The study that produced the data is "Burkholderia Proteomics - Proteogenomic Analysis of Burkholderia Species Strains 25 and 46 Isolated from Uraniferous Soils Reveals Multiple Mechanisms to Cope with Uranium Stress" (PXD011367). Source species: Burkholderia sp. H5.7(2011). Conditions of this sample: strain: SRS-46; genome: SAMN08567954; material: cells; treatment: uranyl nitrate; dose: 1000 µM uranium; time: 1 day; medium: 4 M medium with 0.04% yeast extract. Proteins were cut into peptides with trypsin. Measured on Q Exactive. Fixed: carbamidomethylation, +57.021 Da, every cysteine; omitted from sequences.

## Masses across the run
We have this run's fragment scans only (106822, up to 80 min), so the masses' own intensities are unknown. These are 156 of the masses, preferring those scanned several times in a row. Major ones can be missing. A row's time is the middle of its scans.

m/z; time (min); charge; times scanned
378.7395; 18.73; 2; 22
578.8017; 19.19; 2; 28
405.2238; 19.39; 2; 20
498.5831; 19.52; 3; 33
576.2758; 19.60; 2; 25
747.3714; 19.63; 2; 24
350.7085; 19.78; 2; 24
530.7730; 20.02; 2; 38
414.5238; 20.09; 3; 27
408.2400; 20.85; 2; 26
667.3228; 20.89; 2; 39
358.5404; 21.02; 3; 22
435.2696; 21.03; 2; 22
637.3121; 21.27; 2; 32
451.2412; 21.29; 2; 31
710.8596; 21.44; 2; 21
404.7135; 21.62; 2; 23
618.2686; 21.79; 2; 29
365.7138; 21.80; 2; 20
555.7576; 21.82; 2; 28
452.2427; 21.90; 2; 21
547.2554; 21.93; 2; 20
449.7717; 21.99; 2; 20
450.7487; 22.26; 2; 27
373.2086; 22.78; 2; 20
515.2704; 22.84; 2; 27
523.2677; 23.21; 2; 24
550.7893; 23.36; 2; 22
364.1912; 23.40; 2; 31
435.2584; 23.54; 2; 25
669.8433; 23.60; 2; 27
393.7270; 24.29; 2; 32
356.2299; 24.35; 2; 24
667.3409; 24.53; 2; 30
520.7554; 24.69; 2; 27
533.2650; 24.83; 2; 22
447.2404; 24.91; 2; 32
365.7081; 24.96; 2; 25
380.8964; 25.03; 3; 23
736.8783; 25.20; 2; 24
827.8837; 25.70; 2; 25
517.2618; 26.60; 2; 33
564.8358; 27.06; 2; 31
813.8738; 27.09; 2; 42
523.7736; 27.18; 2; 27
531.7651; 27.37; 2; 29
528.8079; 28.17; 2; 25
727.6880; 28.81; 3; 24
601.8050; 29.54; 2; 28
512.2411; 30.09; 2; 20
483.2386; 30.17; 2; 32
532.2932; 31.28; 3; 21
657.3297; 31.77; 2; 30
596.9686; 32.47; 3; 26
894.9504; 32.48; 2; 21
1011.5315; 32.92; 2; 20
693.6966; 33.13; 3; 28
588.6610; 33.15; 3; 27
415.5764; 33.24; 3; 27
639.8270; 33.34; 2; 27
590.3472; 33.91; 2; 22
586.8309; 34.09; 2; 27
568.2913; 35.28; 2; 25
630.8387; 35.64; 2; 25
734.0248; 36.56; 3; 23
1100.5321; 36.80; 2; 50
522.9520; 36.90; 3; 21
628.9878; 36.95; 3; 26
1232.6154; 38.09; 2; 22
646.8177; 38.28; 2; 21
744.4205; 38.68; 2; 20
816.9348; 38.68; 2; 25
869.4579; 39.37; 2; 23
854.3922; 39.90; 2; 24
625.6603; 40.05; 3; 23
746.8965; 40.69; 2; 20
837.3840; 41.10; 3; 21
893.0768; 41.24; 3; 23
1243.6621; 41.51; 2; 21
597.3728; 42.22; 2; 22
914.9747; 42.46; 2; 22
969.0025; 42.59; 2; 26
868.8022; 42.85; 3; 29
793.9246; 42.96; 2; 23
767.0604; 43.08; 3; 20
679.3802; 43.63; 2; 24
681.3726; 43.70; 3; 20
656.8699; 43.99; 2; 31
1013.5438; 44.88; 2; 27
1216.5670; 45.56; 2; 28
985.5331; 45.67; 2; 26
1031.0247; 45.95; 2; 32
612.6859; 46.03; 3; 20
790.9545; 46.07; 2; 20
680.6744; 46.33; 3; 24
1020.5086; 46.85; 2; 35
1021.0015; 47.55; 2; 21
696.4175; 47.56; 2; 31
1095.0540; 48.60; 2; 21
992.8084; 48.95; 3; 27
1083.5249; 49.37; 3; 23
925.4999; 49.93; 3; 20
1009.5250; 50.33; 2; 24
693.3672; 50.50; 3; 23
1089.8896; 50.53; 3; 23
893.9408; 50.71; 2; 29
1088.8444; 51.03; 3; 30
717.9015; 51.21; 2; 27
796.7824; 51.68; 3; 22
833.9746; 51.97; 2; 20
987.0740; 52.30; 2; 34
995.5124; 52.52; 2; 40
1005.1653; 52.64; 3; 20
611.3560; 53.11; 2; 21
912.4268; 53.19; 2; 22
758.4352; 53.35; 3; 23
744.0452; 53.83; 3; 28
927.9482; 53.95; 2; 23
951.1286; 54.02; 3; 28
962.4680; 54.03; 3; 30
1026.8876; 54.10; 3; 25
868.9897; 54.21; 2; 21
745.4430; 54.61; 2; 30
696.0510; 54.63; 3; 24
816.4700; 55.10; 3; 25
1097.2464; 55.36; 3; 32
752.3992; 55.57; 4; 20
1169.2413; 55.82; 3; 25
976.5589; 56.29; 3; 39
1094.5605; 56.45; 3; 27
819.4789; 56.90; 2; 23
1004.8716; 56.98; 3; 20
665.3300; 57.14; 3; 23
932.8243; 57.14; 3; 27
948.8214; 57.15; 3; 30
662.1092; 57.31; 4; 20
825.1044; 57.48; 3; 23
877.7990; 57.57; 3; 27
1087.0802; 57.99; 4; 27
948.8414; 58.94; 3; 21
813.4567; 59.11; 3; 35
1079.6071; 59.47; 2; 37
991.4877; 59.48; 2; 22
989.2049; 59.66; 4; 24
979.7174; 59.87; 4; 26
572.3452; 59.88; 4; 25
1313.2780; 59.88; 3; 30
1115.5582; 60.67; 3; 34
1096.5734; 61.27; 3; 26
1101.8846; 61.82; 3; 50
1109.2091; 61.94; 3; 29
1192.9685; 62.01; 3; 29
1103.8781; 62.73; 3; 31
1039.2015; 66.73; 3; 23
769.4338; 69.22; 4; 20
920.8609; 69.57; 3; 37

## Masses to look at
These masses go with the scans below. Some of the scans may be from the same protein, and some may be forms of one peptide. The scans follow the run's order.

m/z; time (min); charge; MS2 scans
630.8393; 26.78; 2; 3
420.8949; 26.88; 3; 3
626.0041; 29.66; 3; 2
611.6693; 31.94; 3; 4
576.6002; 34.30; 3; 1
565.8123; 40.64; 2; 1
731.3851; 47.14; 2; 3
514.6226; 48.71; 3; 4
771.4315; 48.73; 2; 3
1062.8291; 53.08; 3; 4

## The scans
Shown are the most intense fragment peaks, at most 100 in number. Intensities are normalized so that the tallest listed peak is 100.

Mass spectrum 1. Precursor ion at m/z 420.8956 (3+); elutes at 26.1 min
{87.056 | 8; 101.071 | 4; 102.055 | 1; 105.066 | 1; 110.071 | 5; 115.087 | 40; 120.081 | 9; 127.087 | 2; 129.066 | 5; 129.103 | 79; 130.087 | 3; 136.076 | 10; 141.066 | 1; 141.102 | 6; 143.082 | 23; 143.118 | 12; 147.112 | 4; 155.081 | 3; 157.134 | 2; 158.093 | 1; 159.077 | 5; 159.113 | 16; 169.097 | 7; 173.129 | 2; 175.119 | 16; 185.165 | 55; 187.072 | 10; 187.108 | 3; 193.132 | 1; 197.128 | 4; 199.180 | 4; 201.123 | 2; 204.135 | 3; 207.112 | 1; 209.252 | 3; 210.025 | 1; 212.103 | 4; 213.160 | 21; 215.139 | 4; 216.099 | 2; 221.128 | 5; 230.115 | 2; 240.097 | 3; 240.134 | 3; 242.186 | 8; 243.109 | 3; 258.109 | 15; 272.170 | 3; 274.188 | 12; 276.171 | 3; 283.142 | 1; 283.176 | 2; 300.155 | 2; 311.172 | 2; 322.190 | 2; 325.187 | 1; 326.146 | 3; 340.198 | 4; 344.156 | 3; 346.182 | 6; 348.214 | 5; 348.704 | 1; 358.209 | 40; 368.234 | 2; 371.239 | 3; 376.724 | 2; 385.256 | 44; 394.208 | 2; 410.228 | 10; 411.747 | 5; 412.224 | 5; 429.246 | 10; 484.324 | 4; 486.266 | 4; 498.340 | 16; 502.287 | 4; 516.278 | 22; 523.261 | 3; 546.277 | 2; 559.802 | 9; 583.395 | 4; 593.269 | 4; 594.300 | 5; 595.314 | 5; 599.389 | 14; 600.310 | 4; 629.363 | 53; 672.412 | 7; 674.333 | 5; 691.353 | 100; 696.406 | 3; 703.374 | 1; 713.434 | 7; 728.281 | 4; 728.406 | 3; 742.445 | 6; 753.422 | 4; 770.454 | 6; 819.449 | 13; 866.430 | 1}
Annotation: 175.119 = y1+ | 322.190 = y2+ | 523.261 = y4+ | 594.300 = y5+ | 691.353 = y6+ | 346.182 = y6++ | 819.449 = y7+ | 410.228 = y7++ | 502.287 = y9++ | 559.802 = y10++ | 143.082 = b2+ | 258.109 = b3+ | 158.093 = y1-NH3+ | 674.333 = y6-NH3+ | 240.097 = b3-H2O+ | 325.187 = b7-H2O++ | 115.087 = a2+ | 230.115 = a3+ | 283.142 = internal PAN | 300.155 = internal DAL | 87.056 = immonium N | 120.081 = immonium F
Shortlist:
1. AADALKPANSFR | 99%
From: 2-isopropylmalate synthase (leuA, A0A0J5WR82, Burkholderia cepacia)
Likely interfering peptide: AGNTLPIR, charge 2, m/z 421.25; its peaks: 129.066 = b2+ | 243.109 = b3+ | 344.156 = b4+ | 385.256 = y3+ | 498.340 = y4+ | 599.389 = y5+ | 713.434 = y6+ | 770.454 = y7+

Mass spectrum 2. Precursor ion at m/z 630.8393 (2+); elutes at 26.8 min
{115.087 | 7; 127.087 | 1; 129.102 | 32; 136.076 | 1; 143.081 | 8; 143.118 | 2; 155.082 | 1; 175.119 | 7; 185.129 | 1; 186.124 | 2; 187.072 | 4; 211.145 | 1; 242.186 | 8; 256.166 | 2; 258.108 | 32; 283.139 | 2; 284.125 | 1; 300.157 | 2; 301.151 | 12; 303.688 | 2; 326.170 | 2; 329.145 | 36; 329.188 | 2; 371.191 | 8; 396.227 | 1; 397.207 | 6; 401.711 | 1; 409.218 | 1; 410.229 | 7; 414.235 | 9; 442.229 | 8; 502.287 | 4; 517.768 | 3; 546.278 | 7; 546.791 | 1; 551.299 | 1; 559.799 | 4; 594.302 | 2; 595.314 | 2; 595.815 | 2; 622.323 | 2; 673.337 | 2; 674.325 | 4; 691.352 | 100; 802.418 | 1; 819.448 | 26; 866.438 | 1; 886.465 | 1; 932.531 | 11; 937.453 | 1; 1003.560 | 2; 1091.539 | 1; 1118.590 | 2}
The same neutral mass as scan 1, at another charge. Shared peaks include that scan's b3+, y1+, y5+, y6+, y7+, y7++, y9++ and y10++.
Annotation: 175.119 = y1+ | 409.218 = y3+ | 594.302 = y5+ | 691.352 = y6+ | 819.448 = y7+ | 410.229 = y7++ | 932.531 = y8+ | 1003.560 = y9+ | 502.287 = y9++ | 1118.590 = y10+ | 559.799 = y10++ | 595.314 = y11++ | 143.081 = b2+ | 258.108 = b3+ | 329.145 = b4+ | 442.229 = b5+ | 673.337 = y6-H2O+ | 674.325 = y6-NH3+ | 802.418 = y7-NH3+ | 401.711 = y7-NH3++ | 115.087 = a2+ | 301.151 = a4+ | 414.235 = a5+ | 622.323 = parent-NH3++ | 185.129 = internal AL | 187.072 = internal AD | 242.186 = internal LK | 283.139 = internal PAN | 300.157 = internal DAL | 371.191 = internal ADAL | 595.815 = y11++ isotope
Shortlist:
1. AADALKPANSFR | 99%
From: 2-isopropylmalate synthase (leuA, A0A0J5WR82, Burkholderia cepacia)

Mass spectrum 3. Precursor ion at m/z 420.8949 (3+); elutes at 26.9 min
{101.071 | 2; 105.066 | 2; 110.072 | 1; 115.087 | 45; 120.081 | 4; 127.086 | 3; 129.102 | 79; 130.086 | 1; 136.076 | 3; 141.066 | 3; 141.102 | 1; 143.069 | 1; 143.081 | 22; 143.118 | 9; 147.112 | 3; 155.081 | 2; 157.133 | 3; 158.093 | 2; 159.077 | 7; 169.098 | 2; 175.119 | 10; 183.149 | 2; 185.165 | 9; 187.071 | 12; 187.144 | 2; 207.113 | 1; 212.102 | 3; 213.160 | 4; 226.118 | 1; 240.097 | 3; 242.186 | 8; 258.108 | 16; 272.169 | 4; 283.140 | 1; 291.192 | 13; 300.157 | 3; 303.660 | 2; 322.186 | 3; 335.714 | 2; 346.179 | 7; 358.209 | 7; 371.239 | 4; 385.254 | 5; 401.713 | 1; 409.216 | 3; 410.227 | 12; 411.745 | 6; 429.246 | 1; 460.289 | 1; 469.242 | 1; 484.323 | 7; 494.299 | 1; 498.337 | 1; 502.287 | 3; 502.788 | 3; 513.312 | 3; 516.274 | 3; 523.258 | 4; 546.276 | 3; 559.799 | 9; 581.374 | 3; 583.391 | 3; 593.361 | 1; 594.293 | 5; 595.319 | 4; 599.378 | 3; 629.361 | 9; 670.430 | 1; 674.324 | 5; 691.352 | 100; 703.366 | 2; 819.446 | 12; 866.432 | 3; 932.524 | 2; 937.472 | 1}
Same neutral mass as scan 2, at another charge and at about the same time. Shared peaks include that scan's y5+, y6+, y7+, y7++, y8+, y9++, y10++ and y11++.
Annotation: 175.119 = y1+ | 322.186 = y2+ | 409.216 = y3+ | 523.258 = y4+ | 594.293 = y5+ | 691.352 = y6+ | 346.179 = y6++ | 819.446 = y7+ | 410.227 = y7++ | 932.524 = y8+ | 502.287 = y9++ | 559.799 = y10++ | 595.319 = y11++ | 143.081 = b2+ | 258.108 = b3+ | 158.093 = y1-NH3+ | 674.324 = y6-NH3+ | 401.713 = y7-NH3++ | 240.097 = b3-H2O+ | 115.087 = a2+ | 141.102 = internal PA-CO | 159.077 = internal AD-CO | 169.098 = internal PA | 187.071 = internal AD | 242.186 = internal LK | 283.140 = internal PAN | 300.157 = internal DAL | 120.081 = immonium F | 502.788 = y9++ isotope
Shortlist:
1. AADALKPANSFR | 99%
From: 2-isopropylmalate synthase (leuA, A0A0J5WR82, Burkholderia cepacia)

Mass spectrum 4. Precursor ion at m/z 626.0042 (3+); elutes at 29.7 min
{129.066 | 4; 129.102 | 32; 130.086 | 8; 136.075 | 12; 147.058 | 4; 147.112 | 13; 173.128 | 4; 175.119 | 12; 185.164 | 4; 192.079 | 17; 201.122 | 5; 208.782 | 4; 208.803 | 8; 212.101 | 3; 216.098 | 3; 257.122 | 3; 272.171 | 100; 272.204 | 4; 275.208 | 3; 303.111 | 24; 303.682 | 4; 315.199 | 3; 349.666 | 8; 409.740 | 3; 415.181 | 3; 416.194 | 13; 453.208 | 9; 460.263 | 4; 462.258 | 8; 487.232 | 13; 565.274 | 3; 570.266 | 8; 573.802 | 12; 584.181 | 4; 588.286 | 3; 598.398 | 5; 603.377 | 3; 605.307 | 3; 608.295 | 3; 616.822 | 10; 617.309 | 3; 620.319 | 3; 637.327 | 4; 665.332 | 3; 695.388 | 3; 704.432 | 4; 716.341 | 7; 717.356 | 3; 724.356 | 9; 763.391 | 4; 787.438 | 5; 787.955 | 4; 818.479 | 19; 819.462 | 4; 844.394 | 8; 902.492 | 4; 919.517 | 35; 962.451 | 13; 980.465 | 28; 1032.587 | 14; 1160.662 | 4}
Annotation: 147.112 = y1+ | 275.208 = y2+ | 603.377 = y5+ | 704.432 = y6+ | 818.479 = y7+ | 409.740 = y7++ | 919.517 = y8+ | 460.263 = y8++ | 1032.587 = y9+ | 1160.662 = y10+ | 695.388 = y12++ | 787.438 = y14++ | 303.111 = b2+ | 416.194 = b3+ | 487.232 = b4+ | 588.286 = b5+ | 716.341 = b6+ | 844.394 = b7+ | 129.102 = y1-H2O+ | 130.086 = y1-NH3+ | 902.492 = y8-NH3+ | 570.266 = b5-H2O+ | 147.058 = a1+ | 620.319 = parent-NH3+++
Shortlist:
1. [Carbamyl]-MQLATQQLTNTSQLKK | 90%
From: Large ribosomal subunit protein uL29 (rpmC, A0A081V0X8, Burkholderia cepacia)

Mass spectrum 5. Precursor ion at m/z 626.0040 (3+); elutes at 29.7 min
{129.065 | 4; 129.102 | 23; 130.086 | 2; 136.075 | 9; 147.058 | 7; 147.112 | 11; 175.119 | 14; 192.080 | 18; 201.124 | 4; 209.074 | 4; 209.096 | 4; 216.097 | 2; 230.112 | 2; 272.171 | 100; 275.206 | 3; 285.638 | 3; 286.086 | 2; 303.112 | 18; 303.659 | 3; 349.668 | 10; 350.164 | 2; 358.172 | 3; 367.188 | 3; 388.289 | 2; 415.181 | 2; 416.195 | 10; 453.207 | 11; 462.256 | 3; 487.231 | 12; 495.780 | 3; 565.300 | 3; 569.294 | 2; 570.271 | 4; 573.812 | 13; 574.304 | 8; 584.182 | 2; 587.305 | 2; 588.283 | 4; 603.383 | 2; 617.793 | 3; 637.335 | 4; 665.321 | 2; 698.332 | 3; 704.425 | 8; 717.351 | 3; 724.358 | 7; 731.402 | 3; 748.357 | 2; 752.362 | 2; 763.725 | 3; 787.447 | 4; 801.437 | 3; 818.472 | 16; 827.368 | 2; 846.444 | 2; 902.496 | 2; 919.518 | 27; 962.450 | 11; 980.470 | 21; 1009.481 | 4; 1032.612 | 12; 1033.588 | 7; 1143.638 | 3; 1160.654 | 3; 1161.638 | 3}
The same precursor as scan 4 and at about the same time. Shared peaks include that scan's y1+, y2+, y5+, y6+, y7+, y8+, y10+ and y14++.
Annotation: 147.112 = y1+ | 275.206 = y2+ | 388.289 = y3+ | 603.383 = y5+ | 704.425 = y6+ | 818.472 = y7+ | 919.518 = y8+ | 1032.612 = y9+ | 1160.654 = y10+ | 787.447 = y14++ | 303.112 = b2+ | 416.195 = b3+ | 487.231 = b4+ | 588.283 = b5+ | 129.102 = y1-H2O+ | 130.086 = y1-NH3+ | 801.437 = y7-NH3+ | 902.496 = y8-NH3+ | 1143.638 = y10-NH3+ | 286.086 = b2-NH3+ | 570.271 = b5-H2O+ | 698.332 = b6-H2O+ | 827.368 = b7-NH3+ | 147.058 = a1+ | 358.172 = internal TQQ
Shortlist:
1. [Carbamyl]-MQLATQQLTNTSQLKK | 85%
From: Large ribosomal subunit protein uL29 (rpmC, A0A081V0X8, Burkholderia cepacia)

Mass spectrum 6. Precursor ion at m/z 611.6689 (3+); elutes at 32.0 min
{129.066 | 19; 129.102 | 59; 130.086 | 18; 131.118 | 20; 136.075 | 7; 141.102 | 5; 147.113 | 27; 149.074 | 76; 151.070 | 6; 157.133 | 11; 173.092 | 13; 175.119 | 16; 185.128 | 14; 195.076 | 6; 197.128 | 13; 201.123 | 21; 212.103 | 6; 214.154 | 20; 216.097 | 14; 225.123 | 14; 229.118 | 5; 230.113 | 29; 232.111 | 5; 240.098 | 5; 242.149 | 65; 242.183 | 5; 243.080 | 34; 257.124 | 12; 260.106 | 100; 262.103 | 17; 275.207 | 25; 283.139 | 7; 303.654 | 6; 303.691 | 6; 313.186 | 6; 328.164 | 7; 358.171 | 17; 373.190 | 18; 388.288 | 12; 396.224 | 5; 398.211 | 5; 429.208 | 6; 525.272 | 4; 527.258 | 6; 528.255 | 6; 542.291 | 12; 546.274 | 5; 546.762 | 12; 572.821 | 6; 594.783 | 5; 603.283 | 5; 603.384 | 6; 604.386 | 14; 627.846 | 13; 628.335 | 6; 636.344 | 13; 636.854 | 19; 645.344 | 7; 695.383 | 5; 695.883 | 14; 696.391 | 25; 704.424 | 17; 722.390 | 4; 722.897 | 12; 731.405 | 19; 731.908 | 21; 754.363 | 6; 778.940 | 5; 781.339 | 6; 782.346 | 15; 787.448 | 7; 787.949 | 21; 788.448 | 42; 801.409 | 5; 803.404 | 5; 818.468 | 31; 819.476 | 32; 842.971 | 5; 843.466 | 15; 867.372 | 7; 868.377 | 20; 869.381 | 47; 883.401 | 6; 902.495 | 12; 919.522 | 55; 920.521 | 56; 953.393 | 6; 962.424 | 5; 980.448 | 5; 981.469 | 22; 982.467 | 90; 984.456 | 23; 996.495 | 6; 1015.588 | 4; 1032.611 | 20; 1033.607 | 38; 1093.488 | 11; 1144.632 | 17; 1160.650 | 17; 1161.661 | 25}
Against scan 5, this peptide measures about 43.01 Da lighter. The peaks in common include that scan's y3+, y5+, y6+, y7+, y8+, y9+, y10+ and y14++. Moved by the same mass: that scan's b2+ to 260.106, b3+ to 373.190.
Annotation: 147.113 = y1+ | 275.207 = y2+ | 388.288 = y3+ | 603.384 = y5+ | 704.424 = y6+ | 818.468 = y7+ | 919.522 = y8+ | 1032.611 = y9+ | 1160.650 = y10+ | 695.383 = y12++ | 787.448 = y14++ | 260.106 = b2+ | 373.190 = b3+ | 129.102 = y1-H2O+ | 130.086 = y1-NH3+ | 902.495 = y8-NH3+ | 1015.588 = y9-NH3+ | 636.344 = y11-NH3++ | 722.390 = y13-NH3++ | 778.940 = y14-NH3++ | 842.971 = y15-NH3++ | 243.080 = b2-NH3+ | 527.258 = b5-H2O+ | 528.255 = b5-NH3+ | 232.111 = a2+ | 313.186 = internal QLA | 358.171 = internal TQQ | 429.208 = internal ATQQ | 819.476 = y7+ isotope | 920.521 = y8+ isotope
Shortlist:
1. MQLATQQLTNTSQLKK | 99%
From: Large ribosomal subunit protein uL29 (rpmC, A0A081V0X8, Burkholderia cepacia)

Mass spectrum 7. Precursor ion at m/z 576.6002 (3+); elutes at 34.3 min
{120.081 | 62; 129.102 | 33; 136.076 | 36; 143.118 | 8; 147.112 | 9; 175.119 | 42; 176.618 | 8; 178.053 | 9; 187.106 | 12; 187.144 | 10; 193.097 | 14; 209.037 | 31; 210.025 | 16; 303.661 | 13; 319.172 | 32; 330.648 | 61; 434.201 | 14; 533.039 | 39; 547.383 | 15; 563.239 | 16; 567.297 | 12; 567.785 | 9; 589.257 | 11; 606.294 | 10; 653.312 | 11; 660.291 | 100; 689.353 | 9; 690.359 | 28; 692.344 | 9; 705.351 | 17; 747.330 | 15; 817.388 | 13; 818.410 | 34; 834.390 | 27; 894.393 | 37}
Annotation: 175.119 = y1+ | 319.172 = y3+ | 434.201 = y4+ | 563.239 = y5+ | 660.291 = y6+ | 330.648 = y6++ | 747.330 = y7+ | 894.393 = y8+ | 606.294 = b5+ | 705.351 = b6+ | 834.390 = b7+ | 589.257 = b5-NH3+ | 817.388 = b7-NH3+ | 120.081 = immonium F
Shortlist:
1. KFTDNVEFSPEDGSR | 99%
From: 2-isopropylmalate synthase (leuA, A0A0J5WR82, Burkholderia cepacia)

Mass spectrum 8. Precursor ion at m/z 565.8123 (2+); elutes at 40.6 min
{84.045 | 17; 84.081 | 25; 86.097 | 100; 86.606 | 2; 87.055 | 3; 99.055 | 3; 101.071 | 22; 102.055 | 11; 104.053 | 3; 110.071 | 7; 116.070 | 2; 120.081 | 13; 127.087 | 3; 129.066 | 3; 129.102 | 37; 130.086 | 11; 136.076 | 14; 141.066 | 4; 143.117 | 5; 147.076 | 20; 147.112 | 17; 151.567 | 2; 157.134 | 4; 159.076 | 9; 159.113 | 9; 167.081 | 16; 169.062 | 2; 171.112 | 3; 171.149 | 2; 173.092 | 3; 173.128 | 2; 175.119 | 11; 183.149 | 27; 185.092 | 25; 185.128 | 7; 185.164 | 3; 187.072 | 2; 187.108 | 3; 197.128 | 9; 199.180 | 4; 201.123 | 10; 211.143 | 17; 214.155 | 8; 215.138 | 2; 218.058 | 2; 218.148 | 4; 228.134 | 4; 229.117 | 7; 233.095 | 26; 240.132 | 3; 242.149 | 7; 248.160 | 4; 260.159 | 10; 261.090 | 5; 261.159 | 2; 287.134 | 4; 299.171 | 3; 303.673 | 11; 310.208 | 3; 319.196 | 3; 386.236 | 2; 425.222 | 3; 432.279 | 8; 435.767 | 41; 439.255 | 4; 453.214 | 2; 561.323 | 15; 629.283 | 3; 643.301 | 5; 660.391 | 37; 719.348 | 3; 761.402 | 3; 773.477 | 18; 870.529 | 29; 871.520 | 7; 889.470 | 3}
Annotation: 147.112 = y1+ | 218.148 = y2+ | 319.196 = y3+ | 432.279 = y4+ | 561.323 = y5+ | 660.391 = y6+ | 773.477 = y7+ | 870.529 = y8+ | 435.767 = y8++ | 261.090 = b2+ | 129.102 = y1-H2O+ | 130.086 = y1-NH3+ | 201.123 = y2-NH3+ | 453.214 = b4-H2O+ | 102.055 = a1+ | 233.095 = a2+ | 173.092 = internal TA | 183.149 = internal PL-CO | 197.128 = internal LT-H2O | 211.143 = internal PL | 215.138 = internal LT | 229.117 = internal VE | 439.255 = internal PLVE | 84.045 = immonium E-H2O | 84.081 = immonium K-NH3 | 86.097 = immonium L/I | 104.053 = immonium M
Shortlist:
1. EMPLVELTAK | 99%
From: Zinc-finger domain protein (DM43_5454, A0AA88Z4L4, Burkholderia cepacia)

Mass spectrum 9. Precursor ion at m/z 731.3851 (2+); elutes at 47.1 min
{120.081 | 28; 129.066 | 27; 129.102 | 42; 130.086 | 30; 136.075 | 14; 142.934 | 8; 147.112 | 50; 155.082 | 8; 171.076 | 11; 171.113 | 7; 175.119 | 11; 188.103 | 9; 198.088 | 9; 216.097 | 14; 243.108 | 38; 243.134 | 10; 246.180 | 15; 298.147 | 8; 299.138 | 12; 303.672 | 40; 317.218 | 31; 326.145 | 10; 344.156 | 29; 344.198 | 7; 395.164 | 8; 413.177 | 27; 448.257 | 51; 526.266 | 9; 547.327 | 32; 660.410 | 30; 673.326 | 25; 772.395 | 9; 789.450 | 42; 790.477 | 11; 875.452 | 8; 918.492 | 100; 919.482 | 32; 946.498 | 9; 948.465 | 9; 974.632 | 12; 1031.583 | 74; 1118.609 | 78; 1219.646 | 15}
Annotation: 147.112 = y1+ | 246.180 = y2+ | 317.218 = y3+ | 448.257 = y4+ | 547.327 = y5+ | 660.410 = y6+ | 789.450 = y7+ | 918.492 = y8+ | 1031.583 = y9+ | 1118.609 = y10+ | 1219.646 = y11+ | 129.066 = b2+ | 243.108 = b3+ | 344.156 = b4+ | 129.102 = y1-H2O+ | 130.086 = y1-NH3+ | 326.145 = b4-H2O+ | 413.177 = b5-H2O+ | 526.266 = b6-H2O+ | 171.113 = internal AV | 188.103 = internal NT-CO | 198.088 = internal NT-H2O | 216.097 = internal NT | 243.134 = internal LE | 344.198 = internal IVM
Shortlist:
1. AGNTSLEEIVMAVK | 99%
From: 2-isopropylmalate synthase (leuA, A0A0J5WR82, Burkholderia cepacia)

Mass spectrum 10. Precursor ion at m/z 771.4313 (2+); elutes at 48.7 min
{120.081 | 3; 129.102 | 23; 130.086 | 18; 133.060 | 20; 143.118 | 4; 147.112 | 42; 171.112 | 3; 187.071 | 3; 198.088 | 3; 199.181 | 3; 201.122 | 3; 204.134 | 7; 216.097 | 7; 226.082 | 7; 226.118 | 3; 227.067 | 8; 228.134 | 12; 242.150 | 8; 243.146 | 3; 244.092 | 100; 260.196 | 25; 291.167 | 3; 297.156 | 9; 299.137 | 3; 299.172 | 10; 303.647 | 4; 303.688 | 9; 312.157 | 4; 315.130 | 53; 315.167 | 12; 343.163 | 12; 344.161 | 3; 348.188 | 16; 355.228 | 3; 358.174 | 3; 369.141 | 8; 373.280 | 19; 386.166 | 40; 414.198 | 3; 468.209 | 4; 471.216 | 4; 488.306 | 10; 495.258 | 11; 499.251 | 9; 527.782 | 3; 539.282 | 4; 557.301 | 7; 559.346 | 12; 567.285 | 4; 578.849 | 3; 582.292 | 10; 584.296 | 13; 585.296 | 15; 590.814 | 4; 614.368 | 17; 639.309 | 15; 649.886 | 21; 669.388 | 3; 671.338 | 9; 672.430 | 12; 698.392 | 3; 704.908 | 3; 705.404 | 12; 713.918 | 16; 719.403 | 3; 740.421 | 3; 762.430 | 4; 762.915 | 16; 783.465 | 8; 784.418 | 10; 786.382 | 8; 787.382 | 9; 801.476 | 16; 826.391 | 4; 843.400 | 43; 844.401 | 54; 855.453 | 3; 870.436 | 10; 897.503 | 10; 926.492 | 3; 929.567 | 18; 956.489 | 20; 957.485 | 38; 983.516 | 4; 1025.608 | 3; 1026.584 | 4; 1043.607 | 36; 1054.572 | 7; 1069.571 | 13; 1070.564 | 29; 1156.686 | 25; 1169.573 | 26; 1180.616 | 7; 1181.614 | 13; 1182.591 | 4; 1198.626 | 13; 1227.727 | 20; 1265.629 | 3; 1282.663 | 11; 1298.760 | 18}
Annotation: 147.112 = y1+ | 260.196 = y2+ | 373.280 = y3+ | 488.306 = y4+ | 559.346 = y5+ | 672.430 = y6+ | 801.476 = y7+ | 929.567 = y8+ | 1043.607 = y9+ | 1156.686 = y10+ | 578.849 = y10++ | 1227.727 = y11+ | 614.368 = y11++ | 1298.760 = y12+ | 649.886 = y12++ | 713.918 = y13++ | 244.092 = b2+ | 315.130 = b3+ | 386.166 = b4+ | 499.251 = b5+ | 870.436 = b8+ | 983.516 = b9+ | 527.782 = b10++ | 1169.573 = b11+ | 585.296 = b11++ | 1282.663 = b12+ | 129.102 = y1-H2O+ | 130.086 = y1-NH3+ | 783.465 = y7-H2O+ | 1025.608 = y9-H2O+ | 1026.584 = y9-NH3+ | 704.908 = y13-H2O++ | 705.404 = y13-NH3++ | 226.082 = b2-H2O+ | 227.067 = b2-NH3+ | 369.141 = b4-NH3+ | 1265.629 = b12-NH3+ | 216.097 = a2+ | 358.174 = a4+ | 762.430 = parent-H2O++ | 762.915 = parent-NH3++ | 187.071 = internal AD | 228.134 = internal LN | 243.146 = internal NK | 299.172 = internal ALN
Shortlist:
1. DQAALNKELADLLK | 99%
From: Large ribosomal subunit protein uL29 (rpmC, A0A081V0X8, Burkholderia cepacia)
Likely interfering peptide: GDAVQLIGFGSFGSGK, charge 2, m/z 770.39; its peaks: 204.134 = y2+ | 291.167 = y3+ | 343.163 = b4+ | 348.188 = y4+ | 471.216 = b5+ | 495.258 = y5+ | 639.309 = y7+ | 786.382 = y8+ | 843.400 = y9+ | 956.489 = y10+ | 1069.571 = y11+

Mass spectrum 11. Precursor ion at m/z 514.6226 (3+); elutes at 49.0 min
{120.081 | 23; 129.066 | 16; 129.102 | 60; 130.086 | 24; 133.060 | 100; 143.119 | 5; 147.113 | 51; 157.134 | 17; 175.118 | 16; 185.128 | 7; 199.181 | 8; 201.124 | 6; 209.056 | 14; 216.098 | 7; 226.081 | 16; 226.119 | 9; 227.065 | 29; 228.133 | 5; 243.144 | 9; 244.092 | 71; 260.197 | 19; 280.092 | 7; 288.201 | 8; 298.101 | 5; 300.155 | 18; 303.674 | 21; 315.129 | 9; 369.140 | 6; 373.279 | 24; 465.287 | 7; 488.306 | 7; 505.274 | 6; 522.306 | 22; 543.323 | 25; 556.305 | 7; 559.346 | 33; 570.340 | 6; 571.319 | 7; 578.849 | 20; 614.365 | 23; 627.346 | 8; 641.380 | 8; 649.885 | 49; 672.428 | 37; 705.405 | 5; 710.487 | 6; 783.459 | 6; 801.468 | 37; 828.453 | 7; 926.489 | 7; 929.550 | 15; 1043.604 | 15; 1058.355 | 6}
Same neutral mass as scan 10, at another charge and at about the same time. Shared peaks include that scan's y4+, y5+, y6+, y7+, y9+, y10++, y11++ and y12++.
Annotation: 147.113 = y1+ | 260.197 = y2+ | 373.279 = y3+ | 488.306 = y4+ | 559.346 = y5+ | 672.428 = y6+ | 801.468 = y7+ | 465.287 = y8++ | 1043.604 = y9+ | 522.306 = y9++ | 578.849 = y10++ | 614.365 = y11++ | 649.885 = y12++ | 244.092 = b2+ | 315.129 = b3+ | 129.102 = y1-H2O+ | 130.086 = y1-NH3+ | 783.459 = y7-H2O+ | 570.340 = y10-NH3++ | 641.380 = y12-NH3++ | 705.405 = y13-NH3++ | 226.081 = b2-H2O+ | 227.065 = b2-NH3+ | 298.101 = b3-NH3+ | 369.140 = b4-NH3+ | 216.098 = a2+ | 157.134 = internal AL-CO | 185.128 = internal AL | 228.133 = internal LN | 243.144 = internal NK | 300.155 = internal LAD
Shortlist:
1. DQAALNKELADLLK | 99%
From: Large ribosomal subunit protein uL29 (rpmC, A0A081V0X8, Burkholderia cepacia)

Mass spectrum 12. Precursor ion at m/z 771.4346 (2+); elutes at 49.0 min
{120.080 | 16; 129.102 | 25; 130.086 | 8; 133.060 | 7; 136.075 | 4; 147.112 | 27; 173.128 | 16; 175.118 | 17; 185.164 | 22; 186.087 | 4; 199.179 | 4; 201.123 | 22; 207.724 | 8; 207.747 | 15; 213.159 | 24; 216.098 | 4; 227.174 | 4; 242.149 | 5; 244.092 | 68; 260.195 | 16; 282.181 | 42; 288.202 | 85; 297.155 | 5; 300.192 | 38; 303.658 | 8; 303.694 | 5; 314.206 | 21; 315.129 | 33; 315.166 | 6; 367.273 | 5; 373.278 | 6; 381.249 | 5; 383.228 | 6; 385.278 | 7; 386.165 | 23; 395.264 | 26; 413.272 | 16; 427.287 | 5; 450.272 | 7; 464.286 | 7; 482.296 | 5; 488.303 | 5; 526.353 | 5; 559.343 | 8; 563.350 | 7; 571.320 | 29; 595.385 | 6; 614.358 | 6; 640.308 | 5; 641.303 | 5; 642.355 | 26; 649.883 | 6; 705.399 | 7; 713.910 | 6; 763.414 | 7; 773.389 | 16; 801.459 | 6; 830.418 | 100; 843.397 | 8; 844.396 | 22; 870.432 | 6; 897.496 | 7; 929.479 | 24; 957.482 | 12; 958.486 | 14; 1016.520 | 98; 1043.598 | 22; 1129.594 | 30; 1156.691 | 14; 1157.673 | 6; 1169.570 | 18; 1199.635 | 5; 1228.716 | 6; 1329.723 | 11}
The same precursor as scan 10 and at about the same time. The peaks in common include scan 10's y4+, y5+, y7+, y9+, y10+, y11++, y12++ and y13++.
Annotation: 147.112 = y1+ | 260.195 = y2+ | 373.278 = y3+ | 488.303 = y4+ | 559.343 = y5+ | 801.459 = y7+ | 1043.598 = y9+ | 1156.691 = y10+ | 614.358 = y11++ | 649.883 = y12++ | 713.910 = y13++ | 244.092 = b2+ | 315.129 = b3+ | 386.165 = b4+ | 870.432 = b8+ | 1169.570 = b11+ | 129.102 = y1-H2O+ | 130.086 = y1-NH3+ | 705.399 = y13-NH3++ | 216.098 = a2+
Shortlist:
1. DQAALNKELADLLK | 99%
From: Large ribosomal subunit protein uL29 (rpmC, A0A081V0X8, Burkholderia cepacia)

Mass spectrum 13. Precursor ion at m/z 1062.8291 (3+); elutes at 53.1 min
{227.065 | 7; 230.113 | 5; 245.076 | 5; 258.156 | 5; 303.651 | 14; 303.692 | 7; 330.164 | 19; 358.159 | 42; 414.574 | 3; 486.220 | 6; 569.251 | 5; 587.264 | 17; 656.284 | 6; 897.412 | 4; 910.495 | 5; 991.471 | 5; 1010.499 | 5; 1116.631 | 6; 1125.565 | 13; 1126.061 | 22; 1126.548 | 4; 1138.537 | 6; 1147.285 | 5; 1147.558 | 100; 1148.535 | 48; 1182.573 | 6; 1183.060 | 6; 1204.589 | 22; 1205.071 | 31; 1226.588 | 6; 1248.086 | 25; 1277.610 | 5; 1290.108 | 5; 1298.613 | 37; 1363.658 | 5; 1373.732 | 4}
Annotation: -
Shortlist: unassigned

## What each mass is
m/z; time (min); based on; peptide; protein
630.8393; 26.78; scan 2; AADALKPANSFR; leuA
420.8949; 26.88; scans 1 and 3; AADALKPANSFR; leuA
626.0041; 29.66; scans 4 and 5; [Carbamyl]-MQLATQQLTNTSQLKK; rpmC
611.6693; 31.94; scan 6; MQLATQQLTNTSQLKK; rpmC
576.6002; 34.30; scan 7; KFTDNVEFSPEDGSR; leuA
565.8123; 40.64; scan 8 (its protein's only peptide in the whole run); EMPLVELTAK; Zinc-finger domain protein (A0AA88Z4L4) (rests on one peptide)
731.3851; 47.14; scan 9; AGNTSLEEIVMAVK; leuA
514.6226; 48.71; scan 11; DQAALNKELADLLK; rpmC
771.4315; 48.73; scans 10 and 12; DQAALNKELADLLK; rpmC
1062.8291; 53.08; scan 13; unknown; -

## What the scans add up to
- Scans 1, 2, 3, 7 and 9: 3 peptides of 2-isopropylmalate synthase (leuA, A0A0J5WR82, Burkholderia cepacia). These scans cover residues 84-95, 131-145 and 237-250 of its 514 residues.
- Scans 4, 5, 6, 10, 11 and 12: 2 peptides of Large ribosomal subunit protein uL29 (rpmC, A0A081V0X8, Burkholderia cepacia). These scans cover residues 10-23 and 30-45 of its 64 residues.